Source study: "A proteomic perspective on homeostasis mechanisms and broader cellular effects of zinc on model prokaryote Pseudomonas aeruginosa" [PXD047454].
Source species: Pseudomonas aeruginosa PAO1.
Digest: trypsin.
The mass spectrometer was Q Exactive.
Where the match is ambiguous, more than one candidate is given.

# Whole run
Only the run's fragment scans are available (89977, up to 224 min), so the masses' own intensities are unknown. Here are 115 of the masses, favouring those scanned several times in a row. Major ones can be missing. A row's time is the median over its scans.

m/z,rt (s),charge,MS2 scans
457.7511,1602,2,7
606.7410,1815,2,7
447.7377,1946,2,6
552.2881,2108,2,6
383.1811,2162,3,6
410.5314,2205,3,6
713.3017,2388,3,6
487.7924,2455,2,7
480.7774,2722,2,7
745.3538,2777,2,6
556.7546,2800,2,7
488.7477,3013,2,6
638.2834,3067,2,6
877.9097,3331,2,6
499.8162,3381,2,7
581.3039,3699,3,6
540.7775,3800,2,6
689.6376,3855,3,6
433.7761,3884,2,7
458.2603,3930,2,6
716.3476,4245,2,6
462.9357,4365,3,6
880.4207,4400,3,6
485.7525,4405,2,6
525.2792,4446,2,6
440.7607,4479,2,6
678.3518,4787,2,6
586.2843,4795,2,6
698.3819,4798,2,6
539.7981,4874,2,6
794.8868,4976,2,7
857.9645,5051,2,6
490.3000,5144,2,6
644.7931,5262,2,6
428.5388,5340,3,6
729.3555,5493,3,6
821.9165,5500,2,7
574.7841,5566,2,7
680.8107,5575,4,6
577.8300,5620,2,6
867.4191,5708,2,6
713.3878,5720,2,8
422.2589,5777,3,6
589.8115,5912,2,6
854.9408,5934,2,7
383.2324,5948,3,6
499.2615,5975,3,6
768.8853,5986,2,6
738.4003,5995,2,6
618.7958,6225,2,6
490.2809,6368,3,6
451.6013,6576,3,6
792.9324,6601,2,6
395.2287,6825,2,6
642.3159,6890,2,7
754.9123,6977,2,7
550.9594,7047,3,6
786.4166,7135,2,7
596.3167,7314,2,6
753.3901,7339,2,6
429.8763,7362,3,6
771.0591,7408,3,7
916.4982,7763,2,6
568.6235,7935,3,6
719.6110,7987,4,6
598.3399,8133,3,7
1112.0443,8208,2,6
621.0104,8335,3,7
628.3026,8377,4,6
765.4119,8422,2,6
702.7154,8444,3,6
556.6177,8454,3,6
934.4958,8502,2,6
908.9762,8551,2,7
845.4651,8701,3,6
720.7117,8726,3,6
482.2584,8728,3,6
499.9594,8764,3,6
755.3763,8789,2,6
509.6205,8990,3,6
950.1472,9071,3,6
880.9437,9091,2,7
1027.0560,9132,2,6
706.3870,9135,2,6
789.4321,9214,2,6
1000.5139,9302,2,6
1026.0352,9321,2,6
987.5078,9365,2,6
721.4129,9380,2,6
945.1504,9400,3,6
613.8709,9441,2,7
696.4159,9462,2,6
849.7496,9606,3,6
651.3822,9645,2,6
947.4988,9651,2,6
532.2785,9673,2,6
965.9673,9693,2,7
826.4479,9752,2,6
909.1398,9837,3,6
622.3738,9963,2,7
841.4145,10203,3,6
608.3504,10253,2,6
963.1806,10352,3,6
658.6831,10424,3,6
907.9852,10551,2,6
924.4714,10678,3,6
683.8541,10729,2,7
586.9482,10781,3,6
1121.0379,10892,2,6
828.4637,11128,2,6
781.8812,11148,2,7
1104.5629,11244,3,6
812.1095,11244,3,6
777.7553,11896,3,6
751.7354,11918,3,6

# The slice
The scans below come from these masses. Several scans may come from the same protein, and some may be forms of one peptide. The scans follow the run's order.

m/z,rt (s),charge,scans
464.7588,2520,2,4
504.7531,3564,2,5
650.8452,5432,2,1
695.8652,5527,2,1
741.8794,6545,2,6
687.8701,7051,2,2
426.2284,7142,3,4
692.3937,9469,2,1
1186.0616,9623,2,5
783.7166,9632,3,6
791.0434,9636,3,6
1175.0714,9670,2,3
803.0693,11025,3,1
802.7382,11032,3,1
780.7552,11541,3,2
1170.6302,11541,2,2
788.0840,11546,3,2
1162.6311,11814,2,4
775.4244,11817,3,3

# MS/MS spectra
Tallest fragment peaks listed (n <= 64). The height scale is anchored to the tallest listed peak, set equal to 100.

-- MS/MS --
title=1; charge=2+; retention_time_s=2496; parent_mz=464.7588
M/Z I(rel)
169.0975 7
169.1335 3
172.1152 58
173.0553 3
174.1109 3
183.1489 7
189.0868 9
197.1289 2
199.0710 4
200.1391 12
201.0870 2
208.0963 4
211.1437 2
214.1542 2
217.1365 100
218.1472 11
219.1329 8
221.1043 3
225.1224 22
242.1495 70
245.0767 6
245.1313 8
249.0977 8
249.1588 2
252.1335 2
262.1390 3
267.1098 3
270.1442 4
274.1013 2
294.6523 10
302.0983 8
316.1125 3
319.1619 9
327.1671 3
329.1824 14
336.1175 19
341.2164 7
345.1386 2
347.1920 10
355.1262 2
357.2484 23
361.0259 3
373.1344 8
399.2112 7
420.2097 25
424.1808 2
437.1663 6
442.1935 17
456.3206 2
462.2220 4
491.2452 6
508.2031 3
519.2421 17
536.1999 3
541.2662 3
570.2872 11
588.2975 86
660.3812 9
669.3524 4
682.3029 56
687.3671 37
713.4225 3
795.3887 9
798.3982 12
Match: IQVPATGDK
Est. probability: 99%
Next best: nothing close
Protein: Isocitrate dehydrogenase [NADP] (icd, Q02NB5)
Peaks accounted for: 214.1542 = a2, 225.1224 = b2-NH3, 242.1495 = b2, 252.1335 = PAT-H2O internal, 262.1390 = y2, 270.1442 = PAT internal, 274.1013 = TGD internal, 294.6523 = y6^2+, 319.1619 = y3, 327.1671 = PATG internal, 341.2164 = b3, 345.1386 = ATGD internal, 399.2112 = y8-H2O^2+, 420.2097 = y4, 442.1935 = PATGD internal, 491.2452 = y5, 570.2872 = y6-H2O, 588.2975 = y6, 669.3524 = y7-H2O, 687.3671 = y7, 798.3982 = y8-NH3
Likely co-fragmented peptide: MIYGDEAK, 2+, precursor 463.72. Ions: 218.1472 = y2, 245.1313 = b2, 347.1920 = y3, 462.2220 = y4, 519.2421 = y5, 682.3029 = y6, 795.3887 = y7

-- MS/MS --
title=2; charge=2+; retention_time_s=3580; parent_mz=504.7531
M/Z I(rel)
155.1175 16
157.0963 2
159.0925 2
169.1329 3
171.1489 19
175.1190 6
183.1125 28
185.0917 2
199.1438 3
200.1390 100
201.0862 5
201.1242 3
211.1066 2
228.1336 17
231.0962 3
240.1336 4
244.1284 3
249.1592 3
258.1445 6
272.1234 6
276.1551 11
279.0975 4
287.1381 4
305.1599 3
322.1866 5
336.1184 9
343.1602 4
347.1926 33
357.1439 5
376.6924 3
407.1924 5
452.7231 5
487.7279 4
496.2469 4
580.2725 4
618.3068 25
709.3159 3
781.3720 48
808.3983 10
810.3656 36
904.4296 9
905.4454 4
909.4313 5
Match: VVTEEEFR
Est. probability: 95%
Next best: nothing close
Protein: DUF1449 family protein (PA3730, Q9HXR2)
Peaks accounted for: 171.1489 = a2, 175.1190 = y1, 199.1438 = b2, 305.1599 = y2-NH3, 322.1866 = y2, 580.2725 = y4, 709.3159 = y5, 810.3656 = y6, 909.4313 = y7

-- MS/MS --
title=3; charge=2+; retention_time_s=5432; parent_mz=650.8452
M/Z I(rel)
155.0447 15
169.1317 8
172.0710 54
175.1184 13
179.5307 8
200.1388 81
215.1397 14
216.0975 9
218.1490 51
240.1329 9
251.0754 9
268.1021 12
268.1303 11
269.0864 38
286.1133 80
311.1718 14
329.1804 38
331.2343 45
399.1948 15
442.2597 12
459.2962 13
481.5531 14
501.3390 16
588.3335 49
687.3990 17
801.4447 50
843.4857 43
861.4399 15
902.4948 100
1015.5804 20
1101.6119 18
Match: none found

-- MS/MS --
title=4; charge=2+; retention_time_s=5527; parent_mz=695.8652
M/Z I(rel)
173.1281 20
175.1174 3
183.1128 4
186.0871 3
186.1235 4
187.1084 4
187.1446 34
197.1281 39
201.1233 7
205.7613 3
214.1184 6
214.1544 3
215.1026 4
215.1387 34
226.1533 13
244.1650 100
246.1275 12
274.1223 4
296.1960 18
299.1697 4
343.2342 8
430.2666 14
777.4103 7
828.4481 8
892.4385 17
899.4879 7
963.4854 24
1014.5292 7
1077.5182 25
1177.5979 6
Match: ITVNADM[Oxidation]SLSVPK
Est. probability: 99%
Next best: nothing close
Protein: Isocitrate dehydrogenase [NADP] (icd, Q02NB5)
Peaks accounted for: 173.1281 = TV-CO internal, 183.1128 = TV-H2O internal, 186.0871 = NA internal, 186.1235 = VN-CO internal, 187.1084 = SV internal, 187.1446 = a2, 197.1281 = b2-H2O, 201.1233 = TV internal, 214.1184 = VN internal, 215.1387 = b2, 226.1533 = y2-H2O, 244.1650 = y2, 296.1960 = b3-H2O, 343.2342 = y3, 430.2666 = y4, 777.4103 = y7, 828.4481 = y8-CH4SO, 892.4385 = y8, 899.4879 = y9-CH4SO, 963.4854 = y9, 1077.5182 = y10

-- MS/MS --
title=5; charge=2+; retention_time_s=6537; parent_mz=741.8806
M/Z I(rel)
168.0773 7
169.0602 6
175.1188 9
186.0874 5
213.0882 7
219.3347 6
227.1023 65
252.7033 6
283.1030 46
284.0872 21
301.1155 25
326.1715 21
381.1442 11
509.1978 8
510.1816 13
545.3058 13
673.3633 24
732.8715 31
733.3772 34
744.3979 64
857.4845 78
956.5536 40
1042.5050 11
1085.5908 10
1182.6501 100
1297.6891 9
Match: QGDPEVLAQLQER
Est. probability: 99%
Next best: nothing close
Protein: Probable HIT family protein (PA3295, Q9HYU8)
Peaks accounted for: 168.0773 = b2-H2O, 169.0602 = b2-NH3, 175.1188 = y1, 186.0874 = b2, 213.0882 = DP internal, 227.1023 = PE internal, 283.1030 = b3-H2O, 284.0872 = b3-NH3, 301.1155 = b3, 326.1715 = PEV internal, 381.1442 = b4-NH3, 509.1978 = b5-H2O, 510.1816 = b5-NH3, 545.3058 = y4, 673.3633 = y5, 732.8715 = prec-H2O^2+, 733.3772 = prec-NH3^2+, 744.3979 = y6, 857.4845 = y7, 956.5536 = y8, 1085.5908 = y9, 1182.6501 = y10, 1297.6891 = y11

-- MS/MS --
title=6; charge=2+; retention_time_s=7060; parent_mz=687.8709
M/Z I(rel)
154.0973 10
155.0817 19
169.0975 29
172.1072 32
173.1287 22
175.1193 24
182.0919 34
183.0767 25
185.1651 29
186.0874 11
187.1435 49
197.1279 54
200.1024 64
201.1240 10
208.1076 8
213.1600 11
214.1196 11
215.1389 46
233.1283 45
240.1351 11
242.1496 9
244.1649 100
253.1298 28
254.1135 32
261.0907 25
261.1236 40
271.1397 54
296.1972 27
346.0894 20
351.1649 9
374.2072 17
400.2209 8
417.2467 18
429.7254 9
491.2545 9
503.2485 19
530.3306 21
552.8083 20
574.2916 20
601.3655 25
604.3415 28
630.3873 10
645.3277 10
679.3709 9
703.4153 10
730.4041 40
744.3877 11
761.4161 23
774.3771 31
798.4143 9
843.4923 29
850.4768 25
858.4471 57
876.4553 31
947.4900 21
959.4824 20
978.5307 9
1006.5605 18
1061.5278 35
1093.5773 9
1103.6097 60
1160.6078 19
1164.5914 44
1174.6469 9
Compared with scan 4, this peptide measures about 15.99 Da lighter. Recurring here: that scan's b2 and y2. Moved by the same mass: scan 4's y7 to 761.4161, y8 to 876.4553, y9 to 947.4900, y10 to 1061.5278.
Match: ITVNADMSLSVPK
Est. probability: 95%
Next best: nothing close
Protein: Isocitrate dehydrogenase [NADP] (icd, Q02NB5)
Peaks accounted for: 187.1435 = a2, 197.1279 = b2-H2O, 215.1389 = b2, 244.1649 = y2, 296.1972 = b3-H2O, 429.7254 = y8-H2O^2+, 630.3873 = y6, 744.3877 = y7-NH3, 761.4161 = y7, 858.4471 = y8-H2O, 876.4553 = y8, 947.4900 = y9, 1061.5278 = y10, 1160.6078 = y11
Likely co-fragmented peptide: QAAPYIEALQAAK, 2+, precursor 687.37. Ions: 200.1024 = b2, 271.1397 = b3, 417.2467 = y4, 530.3306 = y5, 601.3655 = y6, 843.4923 = y8, 1006.5605 = y9, 1103.6097 = y10, 1174.6469 = y11

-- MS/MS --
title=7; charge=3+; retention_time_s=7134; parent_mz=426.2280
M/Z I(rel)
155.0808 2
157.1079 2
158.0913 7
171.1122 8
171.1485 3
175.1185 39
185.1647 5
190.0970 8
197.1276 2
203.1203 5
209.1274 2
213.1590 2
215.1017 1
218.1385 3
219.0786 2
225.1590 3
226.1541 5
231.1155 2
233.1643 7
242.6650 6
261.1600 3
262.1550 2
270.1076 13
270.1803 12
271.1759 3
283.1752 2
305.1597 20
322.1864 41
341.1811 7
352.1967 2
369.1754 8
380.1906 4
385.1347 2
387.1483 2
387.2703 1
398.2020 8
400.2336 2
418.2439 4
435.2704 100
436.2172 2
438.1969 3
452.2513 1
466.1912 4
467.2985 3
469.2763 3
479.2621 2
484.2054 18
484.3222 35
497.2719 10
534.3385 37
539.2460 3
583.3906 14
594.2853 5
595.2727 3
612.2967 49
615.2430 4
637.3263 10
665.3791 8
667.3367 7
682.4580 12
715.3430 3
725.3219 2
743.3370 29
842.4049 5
Match: KPGDVDMVIFR
Est. probability: 99%
Next best: nothing close
Protein: Isocitrate dehydrogenase [NADP] (icd, Q02NB5)
Peaks accounted for: 155.0808 = PG internal, 157.1079 = y1-H2O, 158.0913 = y1-NH3, 175.1185 = y1, 185.1647 = VI-CO internal, 203.1203 = MV-CO internal, 209.1274 = b2-NH3, 213.1590 = VI internal, 215.1017 = DV internal, 218.1385 = y3^2+, 226.1541 = b2, 231.1155 = MV internal, 233.1643 = IF-CO internal, 261.1600 = IF internal, 270.1076 = PGD internal, 283.1752 = b3, 305.1597 = y2-NH3, 322.1864 = y2, 369.1754 = PGDV internal, 380.1906 = b4-H2O, 387.1483 = GDVD internal, 398.2020 = b4, 418.2439 = y3-NH3, 435.2704 = y3, 469.2763 = a5, 479.2621 = b5-H2O, 484.2054 = PGDVD internal, 497.2719 = b5, 534.3385 = y4, 594.2853 = b6-H2O, 595.2727 = b6-NH3, 612.2967 = b6, 615.2430 = PGDVDM internal, 665.3791 = y5, 715.3430 = a7, 725.3219 = b7-H2O, 743.3370 = b7, 842.4049 = b8
Likely co-fragmented peptide: GLVVPVLR, 2+, precursor 426.79. Ions: 171.1122 = b2, 270.1803 = b3, 387.2703 = y3, 484.3222 = y4, 583.3906 = y5, 682.4580 = y6

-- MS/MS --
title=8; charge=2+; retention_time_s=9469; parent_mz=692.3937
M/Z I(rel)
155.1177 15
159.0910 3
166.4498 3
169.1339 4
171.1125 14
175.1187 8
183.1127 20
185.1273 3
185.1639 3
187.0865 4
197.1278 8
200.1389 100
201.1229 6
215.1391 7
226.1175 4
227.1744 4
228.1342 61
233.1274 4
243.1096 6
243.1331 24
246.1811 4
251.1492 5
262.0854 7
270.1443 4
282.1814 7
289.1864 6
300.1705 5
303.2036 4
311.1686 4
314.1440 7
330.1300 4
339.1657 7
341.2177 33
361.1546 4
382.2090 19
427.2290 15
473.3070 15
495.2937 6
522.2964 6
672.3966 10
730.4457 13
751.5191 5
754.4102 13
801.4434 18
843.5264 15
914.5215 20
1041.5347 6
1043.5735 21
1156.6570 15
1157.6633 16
Match: NLLEIEAQNLVK
Est. probability: 99%
Next best: nothing close
Protein: Probable HIT family protein (PA3295, Q9HYU8)
Peaks accounted for: 200.1389 = a2, 215.1391 = LE-CO internal, 227.1744 = LL internal, 228.1342 = b2, 243.1096 = QN internal, 243.1331 = LE internal, 246.1811 = y2, 314.1440 = AQN internal, 341.2177 = b3, 427.2290 = AQNL internal, 473.3070 = y4, 672.3966 = y6, 801.4434 = y7, 914.5215 = y8, 1043.5735 = y9, 1156.6570 = y10, 1157.6633 = y10 isotope

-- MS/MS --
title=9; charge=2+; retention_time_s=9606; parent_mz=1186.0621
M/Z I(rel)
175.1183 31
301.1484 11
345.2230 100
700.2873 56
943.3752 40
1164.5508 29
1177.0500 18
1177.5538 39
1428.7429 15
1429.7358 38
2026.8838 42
Match: ATQVYDQDTWLPQETLDAVR + a sodium ion in place of a proton (+21.982 Da) (site open)
Est. probability: 40%
Next best: none of these [60%]
Protein: Isocitrate dehydrogenase [NADP] (icd, Q02NB5), if the peptide is right
Peaks accounted for: 175.1183 = y1, 301.1484 = b3, 345.2230 = y3, 700.2873 = b6, 943.3752 = b8, 1177.0500 = prec-H2O^2+, 1177.5538 = prec-NH3^2+, 1428.7429 = y12, 2026.8838 = b17

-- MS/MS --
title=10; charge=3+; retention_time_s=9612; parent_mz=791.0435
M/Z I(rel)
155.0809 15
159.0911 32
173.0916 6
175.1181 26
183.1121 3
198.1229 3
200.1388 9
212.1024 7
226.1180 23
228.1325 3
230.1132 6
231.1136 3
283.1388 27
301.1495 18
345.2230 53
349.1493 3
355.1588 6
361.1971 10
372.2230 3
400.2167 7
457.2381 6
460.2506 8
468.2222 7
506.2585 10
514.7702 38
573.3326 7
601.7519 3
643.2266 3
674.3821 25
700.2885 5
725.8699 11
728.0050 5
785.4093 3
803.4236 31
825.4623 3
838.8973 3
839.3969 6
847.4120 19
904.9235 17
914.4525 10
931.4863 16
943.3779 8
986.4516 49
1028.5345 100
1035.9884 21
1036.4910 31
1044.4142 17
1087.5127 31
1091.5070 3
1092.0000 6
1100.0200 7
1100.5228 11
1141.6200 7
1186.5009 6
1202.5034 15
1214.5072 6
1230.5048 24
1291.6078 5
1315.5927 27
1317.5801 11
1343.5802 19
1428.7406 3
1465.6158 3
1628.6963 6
Match: ATQVYDQDTWLPQETLDAVR with a sodium ion in place of a proton (+21.982 Da) (unlocalised)
Est. probability: 90%
Next best: nothing close
Protein: Isocitrate dehydrogenase [NADP] (icd, Q02NB5)
Peaks accounted for: 155.0809 = b2-H2O, 159.0911 = imm(W), 173.0916 = b2, 175.1181 = y1, 198.1229 = PQ-CO internal, 200.1388 = QV-CO internal, 212.1024 = TQ-H2O internal, 226.1180 = PQ internal, 228.1325 = QV internal, 230.1132 = TQ internal, 283.1388 = b3-H2O, 301.1495 = b3, 345.2230 = y3, 355.1588 = PQE internal, 372.2230 = a4, 400.2167 = b4, 457.2381 = y8-H2O^2+, 460.2506 = y4, 506.2585 = y9-NH3^2+, 514.7702 = y9^2+, 573.3326 = y5, 674.3821 = y6, 785.4093 = y7-H2O, 803.4236 = y7, 838.8973 = y14-NH3^2+, 839.3969 = y14-NH3^2+ isotope, 847.4120 = y14^2+, 904.9235 = y15^2+, 914.4525 = y8-NH3, 931.4863 = y8, 943.3779 = b8, 986.4516 = y16^2+, 1028.5345 = y9, 1035.9884 = y17^2+, 1036.4910 = y17^2+ isotope, 1044.4142 = b9, 1091.5070 = y18-NH3^2+, 1092.0000 = y18-NH3^2+ isotope, 1100.0200 = y18^2+, 1100.5228 = y18^2+ isotope, 1141.6200 = y10, 1202.5034 = a10, 1230.5048 = b10, 1315.5927 = a11, 1343.5802 = b11, 1428.7406 = y12

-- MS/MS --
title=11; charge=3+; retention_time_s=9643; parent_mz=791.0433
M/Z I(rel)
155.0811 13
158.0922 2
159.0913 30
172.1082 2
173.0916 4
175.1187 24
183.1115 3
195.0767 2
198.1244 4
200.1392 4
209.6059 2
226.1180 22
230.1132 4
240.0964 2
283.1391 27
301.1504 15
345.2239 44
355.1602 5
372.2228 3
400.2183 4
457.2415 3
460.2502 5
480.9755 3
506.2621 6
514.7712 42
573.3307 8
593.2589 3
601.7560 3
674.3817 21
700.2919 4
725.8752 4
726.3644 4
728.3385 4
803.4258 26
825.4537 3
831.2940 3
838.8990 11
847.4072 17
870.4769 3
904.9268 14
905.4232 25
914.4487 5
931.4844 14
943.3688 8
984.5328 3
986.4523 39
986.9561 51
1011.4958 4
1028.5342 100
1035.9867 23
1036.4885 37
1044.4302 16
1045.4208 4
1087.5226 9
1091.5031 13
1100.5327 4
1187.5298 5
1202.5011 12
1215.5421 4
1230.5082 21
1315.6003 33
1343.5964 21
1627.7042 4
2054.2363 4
Same precursor as scan 10. Shared peaks include that scan's y7, y8, y9, y9^2+, y14^2+, y15^2+, y16^2+ and y17^2+.
Match: ATQVYDQDTWLPQETLDAVR + a sodium ion in place of a proton (+21.982 Da) (site open)
Est. probability: 90%
Next best: nothing close
Protein: Isocitrate dehydrogenase [NADP] (icd, Q02NB5)
Peaks accounted for: 155.0811 = b2-H2O, 158.0922 = y1-NH3, 159.0913 = imm(W), 173.0916 = b2, 175.1187 = y1, 198.1244 = PQ-CO internal, 226.1180 = PQ internal, 230.1132 = TQ internal, 283.1391 = b3-H2O, 301.1504 = b3, 345.2239 = y3, 355.1602 = PQE internal, 372.2228 = a4, 400.2183 = b4, 457.2415 = y8-H2O^2+, 460.2502 = y4, 506.2621 = y9-NH3^2+, 514.7712 = y9^2+, 573.3307 = y5, 674.3817 = y6, 803.4258 = y7, 838.8990 = y14-NH3^2+, 847.4072 = y14^2+, 904.9268 = y15^2+, 905.4232 = y15^2+ isotope, 914.4487 = y8-NH3, 931.4844 = y8, 943.3688 = b8, 986.4523 = y16^2+, 986.9561 = y16^2+ isotope, 1011.4958 = y9-NH3, 1028.5342 = y9, 1035.9867 = y17^2+, 1036.4885 = y17^2+ isotope, 1044.4302 = b9, 1091.5031 = y18-NH3^2+, 1202.5011 = a10, 1230.5082 = b10, 1343.5964 = b11

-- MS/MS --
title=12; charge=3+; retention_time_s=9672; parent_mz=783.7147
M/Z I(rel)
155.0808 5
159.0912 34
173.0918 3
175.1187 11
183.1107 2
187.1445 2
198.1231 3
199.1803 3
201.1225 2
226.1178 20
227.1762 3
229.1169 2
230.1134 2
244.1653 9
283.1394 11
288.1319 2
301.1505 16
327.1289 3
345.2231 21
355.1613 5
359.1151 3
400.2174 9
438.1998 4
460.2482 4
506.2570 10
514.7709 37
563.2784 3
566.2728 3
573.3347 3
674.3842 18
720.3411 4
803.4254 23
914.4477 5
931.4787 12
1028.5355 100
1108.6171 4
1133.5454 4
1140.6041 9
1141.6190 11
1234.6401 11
Compared with scan 11, the neutral mass is about 21.99 Da lighter. The peaks in common include that scan's y3, y4, y5, y6, y7, y8, y9 and y9^2+.
Match: ATQVYDQDTWLPQETLDAVR
Est. probability: 99%
Next best: nothing close
Protein: Isocitrate dehydrogenase [NADP] (icd, Q02NB5)
Peaks accounted for: 155.0808 = b2-H2O, 159.0912 = imm(W), 173.0918 = b2, 175.1187 = y1, 198.1231 = PQ-CO internal, 201.1225 = LD-CO internal, 226.1178 = PQ internal, 229.1169 = LD internal, 230.1134 = TQ internal, 283.1394 = b3-H2O, 288.1319 = TW internal, 301.1505 = b3, 345.2231 = y3, 355.1613 = PQE internal, 400.2174 = b4, 460.2482 = y4, 506.2570 = y9-NH3^2+, 514.7709 = y9^2+, 563.2784 = b5, 573.3347 = y5, 674.3842 = y6, 803.4254 = y7, 914.4477 = y8-NH3, 931.4787 = y8, 1028.5355 = y9, 1141.6190 = y10

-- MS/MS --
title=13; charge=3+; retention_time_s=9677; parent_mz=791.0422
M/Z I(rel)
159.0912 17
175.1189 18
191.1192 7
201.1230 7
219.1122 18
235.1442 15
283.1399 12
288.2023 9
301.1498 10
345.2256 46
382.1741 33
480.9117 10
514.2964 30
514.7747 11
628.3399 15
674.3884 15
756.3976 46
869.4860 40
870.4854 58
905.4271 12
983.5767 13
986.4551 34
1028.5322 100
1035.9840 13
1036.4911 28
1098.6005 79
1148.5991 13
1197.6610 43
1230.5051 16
Match: ATQVYDQDTWLPQETLDAVR and a sodium ion in place of a proton (+21.982 Da), position not fixed by the fragments
Est. probability: 40%
Next best: none of these [60%]
Protein: Isocitrate dehydrogenase [NADP] (icd, Q02NB5), if the peptide is right
Peaks accounted for: 159.0912 = imm(W), 175.1189 = y1, 283.1399 = b3-H2O, 301.1498 = b3, 345.2256 = y3, 514.7747 = y9^2+, 674.3884 = y6, 986.4551 = y16^2+, 1028.5322 = y9, 1035.9840 = y17^2+, 1036.4911 = y17^2+ isotope, 1230.5051 = b10

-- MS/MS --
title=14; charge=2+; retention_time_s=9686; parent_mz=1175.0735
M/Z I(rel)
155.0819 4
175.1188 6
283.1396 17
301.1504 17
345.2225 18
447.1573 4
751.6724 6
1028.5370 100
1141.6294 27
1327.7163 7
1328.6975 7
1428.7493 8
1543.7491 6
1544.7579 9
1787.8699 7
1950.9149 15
Same neutral mass as scan 12, at another charge and at about the same time. Shared peaks include scan 12's b3, y1, y3, y9 and y10.
Match: ATQVYDQDTWLPQETLDAVR
Est. probability: 90%
Next best: nothing close
Protein: Isocitrate dehydrogenase [NADP] (icd, Q02NB5)
Peaks accounted for: 155.0819 = b2-H2O, 175.1188 = y1, 283.1396 = b3-H2O, 301.1504 = b3, 345.2225 = y3, 1028.5370 = y9, 1141.6294 = y10, 1327.7163 = y11, 1428.7493 = y12, 1543.7491 = y13, 1544.7579 = y13 isotope

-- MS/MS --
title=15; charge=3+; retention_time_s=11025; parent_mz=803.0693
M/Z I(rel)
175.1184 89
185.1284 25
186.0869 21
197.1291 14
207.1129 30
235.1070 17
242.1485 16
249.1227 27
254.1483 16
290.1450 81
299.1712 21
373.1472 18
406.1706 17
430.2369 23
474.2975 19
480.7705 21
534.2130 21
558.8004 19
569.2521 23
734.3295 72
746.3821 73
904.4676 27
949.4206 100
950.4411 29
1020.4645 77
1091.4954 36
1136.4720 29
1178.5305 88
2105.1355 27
Match: QLYGGQVLGQALSAASQTVEDDR selected as M+1
Est. probability: 90%
Next best: nothing close
Protein: Acyl-CoA thioesterase 2 (tesB, Q9HX74)
Peaks accounted for: 175.1184 = y1, 185.1284 = AL internal, 186.0869 = GQ internal, 242.1485 = b2, 290.1450 = y2, 299.1712 = LGQ internal, 406.1706 = YGGQ internal, 534.2130 = y4, 734.3295 = y6, 746.3821 = b7, 949.4206 = y8, 1020.4645 = y9, 1091.4954 = y10, 1178.5305 = y11

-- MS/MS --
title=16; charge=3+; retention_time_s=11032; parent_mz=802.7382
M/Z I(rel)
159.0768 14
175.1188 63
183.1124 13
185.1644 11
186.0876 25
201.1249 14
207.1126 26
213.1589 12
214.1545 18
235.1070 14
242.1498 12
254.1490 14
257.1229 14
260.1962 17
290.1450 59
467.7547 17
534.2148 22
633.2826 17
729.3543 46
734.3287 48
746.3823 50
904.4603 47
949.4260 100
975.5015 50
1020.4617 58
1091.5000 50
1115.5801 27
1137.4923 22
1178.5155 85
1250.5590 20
Match: QLYGGQVLGQALSAASQTVEDDR
Est. probability: 99%
Next best: nothing close
Protein: Acyl-CoA thioesterase 2 (tesB, Q9HX74)
Peaks accounted for: 159.0768 = SA internal, 175.1188 = y1, 183.1124 = LS-H2O internal, 185.1644 = VL-CO internal, 186.0876 = GQ internal, 201.1249 = LS internal, 213.1589 = VL internal, 214.1545 = a2, 242.1498 = b2, 257.1229 = GQA internal, 290.1450 = y2, 534.2148 = y4, 633.2826 = y5, 729.3543 = b7-NH3, 734.3287 = y6, 746.3823 = b7, 949.4260 = y8, 1020.4617 = y9, 1091.5000 = y10, 1115.5801 = b11, 1178.5155 = y11

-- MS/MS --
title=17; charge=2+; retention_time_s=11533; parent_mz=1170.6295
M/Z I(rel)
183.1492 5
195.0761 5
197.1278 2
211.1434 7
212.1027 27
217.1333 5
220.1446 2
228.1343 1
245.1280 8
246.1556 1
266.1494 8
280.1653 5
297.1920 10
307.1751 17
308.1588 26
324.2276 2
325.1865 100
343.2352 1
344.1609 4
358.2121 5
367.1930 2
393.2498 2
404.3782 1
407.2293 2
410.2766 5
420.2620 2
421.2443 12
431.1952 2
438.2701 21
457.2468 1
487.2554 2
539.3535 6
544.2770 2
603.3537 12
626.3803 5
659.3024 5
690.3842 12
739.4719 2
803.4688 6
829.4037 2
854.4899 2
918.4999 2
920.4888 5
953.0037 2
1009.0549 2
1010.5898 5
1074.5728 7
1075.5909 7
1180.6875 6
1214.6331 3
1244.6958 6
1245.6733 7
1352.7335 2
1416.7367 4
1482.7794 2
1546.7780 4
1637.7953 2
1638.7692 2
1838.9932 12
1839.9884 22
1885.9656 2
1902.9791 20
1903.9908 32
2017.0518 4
Match: NPIIPFIEGDGIGVDISPVM[Oxidation]IK
Est. probability: 99%
Next best: nothing close
Protein: Isocitrate dehydrogenase [NADP] (icd, Q02NB5)
Peaks accounted for: 183.1492 = PI-CO internal, 195.0761 = b2-NH3, 197.1278 = PV internal, 211.1434 = PI internal, 212.1027 = b2, 217.1333 = PF-CO internal, 228.1343 = GIG internal, 245.1280 = PF internal, 297.1920 = a3, 307.1751 = b3-H2O, 308.1588 = b3-NH3, 324.2276 = PII internal, 325.1865 = b3, 343.2352 = y3-CH4SO, 344.1609 = PVM[Oxidation] internal, 358.2121 = IPF internal, 407.2293 = y3, 410.2766 = a4, 420.2620 = b4-H2O, 421.2443 = b4-NH3, 431.1952 = SPVM[Oxidation] internal, 438.2701 = b4, 457.2468 = PVM[Oxidation]I internal, 487.2554 = PFIE internal, 539.3535 = y5-CH4SO, 544.2770 = PFIEG internal, 603.3537 = y5, 659.3024 = PFIEGD internal, 690.3842 = y6, 739.4719 = y7-CH4SO, 803.4688 = y7, 918.4999 = y8, 1010.5898 = y10-CH4SO, 1180.6875 = y12-CH4SO, 1244.6958 = y12, 1352.7335 = y14-CH4SO, 1416.7367 = y14, 1838.9932 = y18-CH4SO, 1839.9884 = y18-CH4SO isotope, 1885.9656 = y18-NH3, 1902.9791 = y18, 1903.9908 = y18 isotope, 2017.0518 = b20-CH4SO

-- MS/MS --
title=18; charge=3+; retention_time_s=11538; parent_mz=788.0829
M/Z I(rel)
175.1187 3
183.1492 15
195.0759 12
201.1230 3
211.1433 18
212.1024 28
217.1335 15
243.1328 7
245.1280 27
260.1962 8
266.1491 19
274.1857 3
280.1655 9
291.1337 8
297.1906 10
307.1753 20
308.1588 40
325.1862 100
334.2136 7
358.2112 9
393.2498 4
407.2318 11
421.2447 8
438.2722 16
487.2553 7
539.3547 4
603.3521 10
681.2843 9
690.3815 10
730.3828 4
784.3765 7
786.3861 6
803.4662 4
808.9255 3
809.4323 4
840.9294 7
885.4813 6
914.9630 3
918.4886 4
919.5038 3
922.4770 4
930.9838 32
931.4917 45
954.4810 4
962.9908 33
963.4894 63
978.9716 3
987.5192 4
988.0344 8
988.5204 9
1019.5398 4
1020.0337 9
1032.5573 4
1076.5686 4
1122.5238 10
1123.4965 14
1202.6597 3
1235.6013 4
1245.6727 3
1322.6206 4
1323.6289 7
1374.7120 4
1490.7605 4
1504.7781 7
Relative to scan 17, the neutral mass is about 21.98 Da heavier. Recurring here: scan 17's b2, b3, b4, y3, y5, y6, y7 and y8.
Match: NPIIPFIEGDGIGVDISPVM[Oxidation]IK plus a sodium ion in place of a proton (+21.982 Da), site not determined
Est. probability: 90%
Next best: nothing close
Protein: Isocitrate dehydrogenase [NADP] (icd, Q02NB5)
Peaks accounted for: 183.1492 = PI-CO internal, 195.0759 = b2-NH3, 201.1230 = IS internal, 211.1433 = PI internal, 212.1024 = b2, 217.1335 = PF-CO internal, 245.1280 = PF internal, 260.1962 = y2, 297.1906 = a3, 307.1753 = b3-H2O, 308.1588 = b3-NH3, 325.1862 = b3, 358.2112 = IPF internal, 407.2318 = y3, 421.2447 = b4-NH3, 438.2722 = b4, 539.3547 = y5-CH4SO, 603.3521 = y5, 681.2843 = PFIE[Cation:Na]GD internal, 690.3815 = y6, 784.3765 = y15^2+, 803.4662 = y7, 808.9255 = y16-CH4SO^2+, 809.4323 = y16-CH4SO^2+ isotope, 840.9294 = y16^2+, 918.4886 = y8, 930.9838 = y18-CH4SO^2+, 931.4917 = y18-CH4SO^2+ isotope, 954.4810 = y18-NH3^2+, 962.9908 = y18^2+, 963.4894 = y18^2+ isotope, 1019.5398 = y19^2+, 1020.0337 = y19^2+ isotope

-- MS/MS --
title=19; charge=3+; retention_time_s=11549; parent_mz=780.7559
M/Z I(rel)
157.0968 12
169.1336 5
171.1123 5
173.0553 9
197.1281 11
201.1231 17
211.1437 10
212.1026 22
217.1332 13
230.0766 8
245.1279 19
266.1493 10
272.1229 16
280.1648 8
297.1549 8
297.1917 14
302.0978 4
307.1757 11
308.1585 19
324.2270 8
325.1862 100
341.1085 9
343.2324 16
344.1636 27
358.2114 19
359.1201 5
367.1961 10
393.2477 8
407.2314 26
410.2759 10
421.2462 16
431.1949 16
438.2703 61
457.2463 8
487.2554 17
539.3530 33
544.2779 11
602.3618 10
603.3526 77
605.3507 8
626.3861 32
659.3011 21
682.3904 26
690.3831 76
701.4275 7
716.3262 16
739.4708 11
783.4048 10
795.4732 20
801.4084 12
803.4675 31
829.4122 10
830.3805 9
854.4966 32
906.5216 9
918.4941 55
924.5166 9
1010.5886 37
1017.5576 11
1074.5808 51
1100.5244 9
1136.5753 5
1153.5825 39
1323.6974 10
Same neutral mass as scan 17, at another charge and at about the same time. The peaks in common include that scan's b2, b3, b4, y3, y5, y6, y7 and y8.
Match: NPIIPFIEGDGIGVDISPVM[Oxidation]IK
Est. probability: 99%
Next best: nothing close
Protein: Isocitrate dehydrogenase [NADP] (icd, Q02NB5)
Peaks accounted for: 157.0968 = GV internal, 169.1336 = PV-CO internal, 171.1123 = GI internal, 173.0553 = GD internal, 197.1281 = PV internal, 201.1231 = IS internal, 211.1437 = PI internal, 212.1026 = b2, 217.1332 = PF-CO internal, 230.0766 = GDG internal, 245.1279 = PF internal, 272.1229 = GVD internal, 297.1917 = a3, 302.0978 = EGD internal, 307.1757 = b3-H2O, 308.1585 = b3-NH3, 324.2270 = PII internal, 325.1862 = b3, 343.2324 = y3-CH4SO, 344.1636 = PVM[Oxidation] internal, 358.2114 = IPF internal, 359.1201 = EGDG internal, 407.2314 = y3, 410.2759 = a4, 421.2462 = b4-NH3, 431.1949 = SPVM[Oxidation] internal, 438.2703 = b4, 457.2463 = PVM[Oxidation]I internal, 487.2554 = PFIE internal, 539.3530 = y5-CH4SO, 544.2779 = PFIEG internal, 603.3526 = y5, 626.3861 = y6-CH4SO, 659.3011 = PFIEGD internal, 682.3904 = b6, 690.3831 = y6, 739.4708 = y7-CH4SO, 795.4732 = b7, 803.4675 = y7, 854.4966 = y8-CH4SO, 918.4941 = y8, 924.5166 = b8, 1010.5886 = y10-CH4SO, 1017.5576 = y9, 1074.5808 = y10, 1153.5825 = b11, 1323.6974 = b13

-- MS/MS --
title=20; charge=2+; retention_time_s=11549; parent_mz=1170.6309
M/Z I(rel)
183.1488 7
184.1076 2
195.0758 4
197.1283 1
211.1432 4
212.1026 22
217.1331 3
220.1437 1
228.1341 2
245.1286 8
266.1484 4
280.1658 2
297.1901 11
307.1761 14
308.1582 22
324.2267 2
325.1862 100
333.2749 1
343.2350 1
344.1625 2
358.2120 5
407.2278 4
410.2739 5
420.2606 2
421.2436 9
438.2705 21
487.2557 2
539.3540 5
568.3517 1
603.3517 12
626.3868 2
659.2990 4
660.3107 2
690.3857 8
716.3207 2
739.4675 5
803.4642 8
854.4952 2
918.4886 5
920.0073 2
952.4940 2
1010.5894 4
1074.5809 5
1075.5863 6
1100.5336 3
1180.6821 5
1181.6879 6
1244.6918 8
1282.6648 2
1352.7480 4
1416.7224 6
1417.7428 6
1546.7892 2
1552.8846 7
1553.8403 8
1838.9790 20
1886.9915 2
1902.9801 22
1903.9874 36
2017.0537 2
The same neutral mass as scan 19, in a different charge state and at about the same time. Recurring here: scan 19's b3, b4, y3, y5, y6, y7, y8 and y10.
Match: NPIIPFIEGDGIGVDISPVM[Oxidation]IK
Est. probability: 99%
Next best: nothing close
Protein: Isocitrate dehydrogenase [NADP] (icd, Q02NB5)
Peaks accounted for: 183.1488 = PI-CO internal, 184.1076 = a2, 195.0758 = b2-NH3, 197.1283 = PV internal, 211.1432 = PI internal, 212.1026 = b2, 217.1331 = PF-CO internal, 228.1341 = GIG internal, 245.1286 = PF internal, 297.1901 = a3, 307.1761 = b3-H2O, 308.1582 = b3-NH3, 324.2267 = PII internal, 325.1862 = b3, 343.2350 = y3-CH4SO, 344.1625 = PVM[Oxidation] internal, 358.2120 = IPF internal, 407.2278 = y3, 410.2739 = a4, 420.2606 = b4-H2O, 421.2436 = b4-NH3, 438.2705 = b4, 487.2557 = PFIE internal, 539.3540 = y5-CH4SO, 603.3517 = y5, 626.3868 = y6-CH4SO, 659.2990 = PFIEGD internal, 690.3857 = y6, 739.4675 = y7-CH4SO, 803.4642 = y7, 854.4952 = y8-CH4SO, 918.4886 = y8, 1010.5894 = y10-CH4SO, 1074.5809 = y10, 1075.5863 = y10 isotope, 1180.6821 = y12-CH4SO, 1181.6879 = y12-CH4SO isotope, 1244.6918 = y12, 1416.7224 = y14, 1838.9790 = y18-CH4SO, 1902.9801 = y18, 1903.9874 = y18 isotope, 2017.0537 = b20-CH4SO

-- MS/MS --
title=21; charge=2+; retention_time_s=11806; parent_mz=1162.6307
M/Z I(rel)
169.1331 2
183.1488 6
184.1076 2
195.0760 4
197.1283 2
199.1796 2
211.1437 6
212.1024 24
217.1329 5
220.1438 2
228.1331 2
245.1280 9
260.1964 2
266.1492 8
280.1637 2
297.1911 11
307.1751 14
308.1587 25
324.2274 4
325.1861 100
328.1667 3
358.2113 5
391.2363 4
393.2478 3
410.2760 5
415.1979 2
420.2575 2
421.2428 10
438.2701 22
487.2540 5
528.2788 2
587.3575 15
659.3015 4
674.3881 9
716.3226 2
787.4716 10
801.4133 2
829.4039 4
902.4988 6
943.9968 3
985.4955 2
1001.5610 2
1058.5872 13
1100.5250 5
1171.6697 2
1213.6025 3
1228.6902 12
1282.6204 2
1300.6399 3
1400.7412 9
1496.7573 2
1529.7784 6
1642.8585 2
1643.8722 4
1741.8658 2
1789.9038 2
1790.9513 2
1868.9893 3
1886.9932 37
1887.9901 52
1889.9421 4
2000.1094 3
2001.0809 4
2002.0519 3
Compared with scan 17, the neutral mass is about 16.00 Da lighter. Shared peaks include scan 17's b2, b3 and b4. Moved by the same mass: that scan's y3 to 391.2363, y5 to 587.3575, y6 to 674.3881, y7 to 787.4716, y8 to 902.4988.
Match: NPIIPFIEGDGIGVDISPVMIK
Est. probability: 99%
Next best: nothing close
Protein: Isocitrate dehydrogenase [NADP] (icd, Q02NB5)
Peaks accounted for: 169.1331 = PV-CO internal, 183.1488 = PI-CO internal, 184.1076 = a2, 195.0760 = b2-NH3, 197.1283 = PV internal, 211.1437 = PI internal, 212.1024 = b2, 217.1329 = PF-CO internal, 228.1331 = GIG internal, 245.1280 = PF internal, 260.1964 = y2, 297.1911 = a3, 307.1751 = b3-H2O, 308.1587 = b3-NH3, 324.2274 = PII internal, 325.1861 = b3, 328.1667 = PVM internal, 358.2113 = IPF internal, 391.2363 = y3, 410.2760 = a4, 415.1979 = SPVM internal, 420.2575 = b4-H2O, 421.2428 = b4-NH3, 438.2701 = b4, 487.2540 = PFIE internal, 587.3575 = y5, 659.3015 = PFIEGD internal, 674.3881 = y6, 787.4716 = y7, 902.4988 = y8, 943.9968 = y18^2+, 1001.5610 = y9, 1058.5872 = y10, 1171.6697 = y11, 1228.6902 = y12, 1400.7412 = y14, 1529.7784 = y15, 1642.8585 = y16, 1643.8722 = y16 isotope, 1868.9893 = y18-H2O, 1886.9932 = y18, 1887.9901 = y18 isotope

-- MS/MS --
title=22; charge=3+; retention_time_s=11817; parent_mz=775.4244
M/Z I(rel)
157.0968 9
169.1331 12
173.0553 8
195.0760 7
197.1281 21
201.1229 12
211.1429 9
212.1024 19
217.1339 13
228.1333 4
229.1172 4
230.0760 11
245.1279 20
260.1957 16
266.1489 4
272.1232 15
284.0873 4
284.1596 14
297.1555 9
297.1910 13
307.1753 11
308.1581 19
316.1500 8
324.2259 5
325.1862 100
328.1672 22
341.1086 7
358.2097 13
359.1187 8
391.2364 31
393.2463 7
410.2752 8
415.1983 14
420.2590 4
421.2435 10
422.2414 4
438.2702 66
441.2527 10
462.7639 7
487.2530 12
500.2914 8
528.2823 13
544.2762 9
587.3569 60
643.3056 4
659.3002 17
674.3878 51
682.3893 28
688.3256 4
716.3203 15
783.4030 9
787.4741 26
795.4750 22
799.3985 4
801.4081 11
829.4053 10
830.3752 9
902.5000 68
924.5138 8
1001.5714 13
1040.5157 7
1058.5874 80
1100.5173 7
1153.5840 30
Same neutral mass as scan 21, at another charge and at about the same time. Recurring here: that scan's y2, y3, y5, y6, y7, y8, y9 and y10.
Match: NPIIPFIEGDGIGVDISPVMIK
Est. probability: 99%
Next best: nothing close
Protein: Isocitrate dehydrogenase [NADP] (icd, Q02NB5)
Peaks accounted for: 157.0968 = GV internal, 169.1331 = PV-CO internal, 173.0553 = GD internal, 195.0760 = b2-NH3, 197.1281 = PV internal, 201.1229 = IS internal, 211.1429 = PI internal, 212.1024 = b2, 217.1339 = PF-CO internal, 228.1333 = GIG internal, 229.1172 = DI internal, 230.0760 = GDG internal, 245.1279 = PF internal, 260.1957 = y2, 266.1489 = SPV-H2O internal, 272.1232 = GVD internal, 284.1596 = SPV internal, 297.1910 = a3, 307.1753 = b3-H2O, 308.1581 = b3-NH3, 316.1500 = DIS internal, 324.2259 = PII internal, 325.1862 = b3, 328.1672 = PVM internal, 358.2097 = IPF internal, 359.1187 = EGDG internal, 391.2364 = y3, 410.2752 = a4, 415.1983 = SPVM internal, 420.2590 = b4-H2O, 421.2435 = b4-NH3, 438.2702 = b4, 441.2527 = PVMI internal, 487.2530 = PFIE internal, 544.2762 = PFIEG internal, 587.3569 = y5, 659.3002 = PFIEGD internal, 674.3878 = y6, 682.3893 = b6, 787.4741 = y7, 795.4750 = b7, 902.5000 = y8, 924.5138 = b8, 1001.5714 = y9, 1058.5874 = y10, 1153.5840 = b11

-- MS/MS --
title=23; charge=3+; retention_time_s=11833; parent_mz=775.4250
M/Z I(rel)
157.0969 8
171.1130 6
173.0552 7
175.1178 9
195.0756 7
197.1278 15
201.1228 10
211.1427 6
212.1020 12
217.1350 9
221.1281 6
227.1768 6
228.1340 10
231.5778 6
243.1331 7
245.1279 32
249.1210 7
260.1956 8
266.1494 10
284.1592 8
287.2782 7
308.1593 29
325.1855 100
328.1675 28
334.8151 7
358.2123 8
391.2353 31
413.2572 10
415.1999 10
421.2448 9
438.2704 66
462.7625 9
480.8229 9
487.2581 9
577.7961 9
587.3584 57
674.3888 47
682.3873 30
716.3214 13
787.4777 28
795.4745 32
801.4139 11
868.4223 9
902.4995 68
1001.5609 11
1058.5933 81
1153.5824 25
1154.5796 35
Same precursor as scan 22 and at about the same time. Shared peaks include scan 22's y2, y3, y5, y6, y7, y8, y9 and y10.
Match: NPIIPFIEGDGIGVDISPVMIK
Est. probability: 99%
Next best: nothing close
Protein: Isocitrate dehydrogenase [NADP] (icd, Q02NB5)
Peaks accounted for: 157.0969 = GV internal, 171.1130 = GI internal, 173.0552 = GD internal, 195.0756 = b2-NH3, 197.1278 = PV internal, 201.1228 = IS internal, 211.1427 = PI internal, 212.1020 = b2, 217.1350 = PF-CO internal, 227.1768 = II internal, 228.1340 = GIG internal, 243.1331 = IE internal, 245.1279 = PF internal, 260.1956 = y2, 266.1494 = SPV-H2O internal, 284.1592 = SPV internal, 308.1593 = b3-NH3, 325.1855 = b3, 328.1675 = PVM internal, 358.2123 = IPF internal, 391.2353 = y3, 415.1999 = SPVM internal, 421.2448 = b4-NH3, 438.2704 = b4, 587.3584 = y5, 674.3888 = y6, 682.3873 = b6, 787.4777 = y7, 795.4745 = b7, 902.4995 = y8, 1001.5609 = y9, 1058.5933 = y10, 1153.5824 = b11, 1154.5796 = b11 isotope

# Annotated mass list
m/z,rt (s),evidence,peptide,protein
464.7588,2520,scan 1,IQVPATGDK,icd
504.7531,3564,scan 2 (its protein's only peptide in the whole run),VVTEEEFR,DUF1449 family protein (Q9HXR2) (rests on one peptide)
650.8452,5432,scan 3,unknown,-
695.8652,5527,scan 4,ITVNADM[Oxidation]SLSVPK,icd
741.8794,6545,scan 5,QGDPEVLAQLQER,Probable HIT family protein (Q9HYU8)
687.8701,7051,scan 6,ITVNADMSLSVPK,icd
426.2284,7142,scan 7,KPGDVDMVIFR,icd
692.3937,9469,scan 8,NLLEIEAQNLVK,Probable HIT family protein (Q9HYU8)
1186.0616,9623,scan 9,ATQVYDQDTWLPQETLDAVR + a sodium ion in place of a proton (+21.982 Da) (site open) (only a guess),"icd, if the peptide is right"
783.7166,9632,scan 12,ATQVYDQDTWLPQETLDAVR,icd
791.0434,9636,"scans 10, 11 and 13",ATQVYDQDTWLPQETLDAVR + a sodium ion in place of a proton (+21.982 Da) (site open),icd
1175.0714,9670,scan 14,ATQVYDQDTWLPQETLDAVR,icd
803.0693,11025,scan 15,QLYGGQVLGQALSAASQTVEDDR selected as M+1,tesB
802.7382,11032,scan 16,QLYGGQVLGQALSAASQTVEDDR,tesB
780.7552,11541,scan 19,NPIIPFIEGDGIGVDISPVM[Oxidation]IK,icd
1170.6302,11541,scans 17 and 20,NPIIPFIEGDGIGVDISPVM[Oxidation]IK,icd
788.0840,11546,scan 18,NPIIPFIEGDGIGVDISPVM[Oxidation]IK with a sodium ion in place of a proton (+21.982 Da); the site is not settled,icd
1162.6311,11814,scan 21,NPIIPFIEGDGIGVDISPVMIK,icd
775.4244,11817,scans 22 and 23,NPIIPFIEGDGIGVDISPVMIK,icd

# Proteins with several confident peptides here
- Scans 1, 4, 6, 7, 10, 11, 12, 14, 17, 18, 19, 20, 21, 22 and 23: 5 peptides of Isocitrate dehydrogenase [NADP] (icd, Q02NB5). These scans cover residues 6-49, 76-95 and 145-155 of its 418 residues. Scans 9 and 13 may belong here too.
- Scans 5 and 8: 2 peptides of Probable HIT family protein (PA3295, Q9HYU8). These scans cover residues 57-68 and 126-138 of its 145 residues.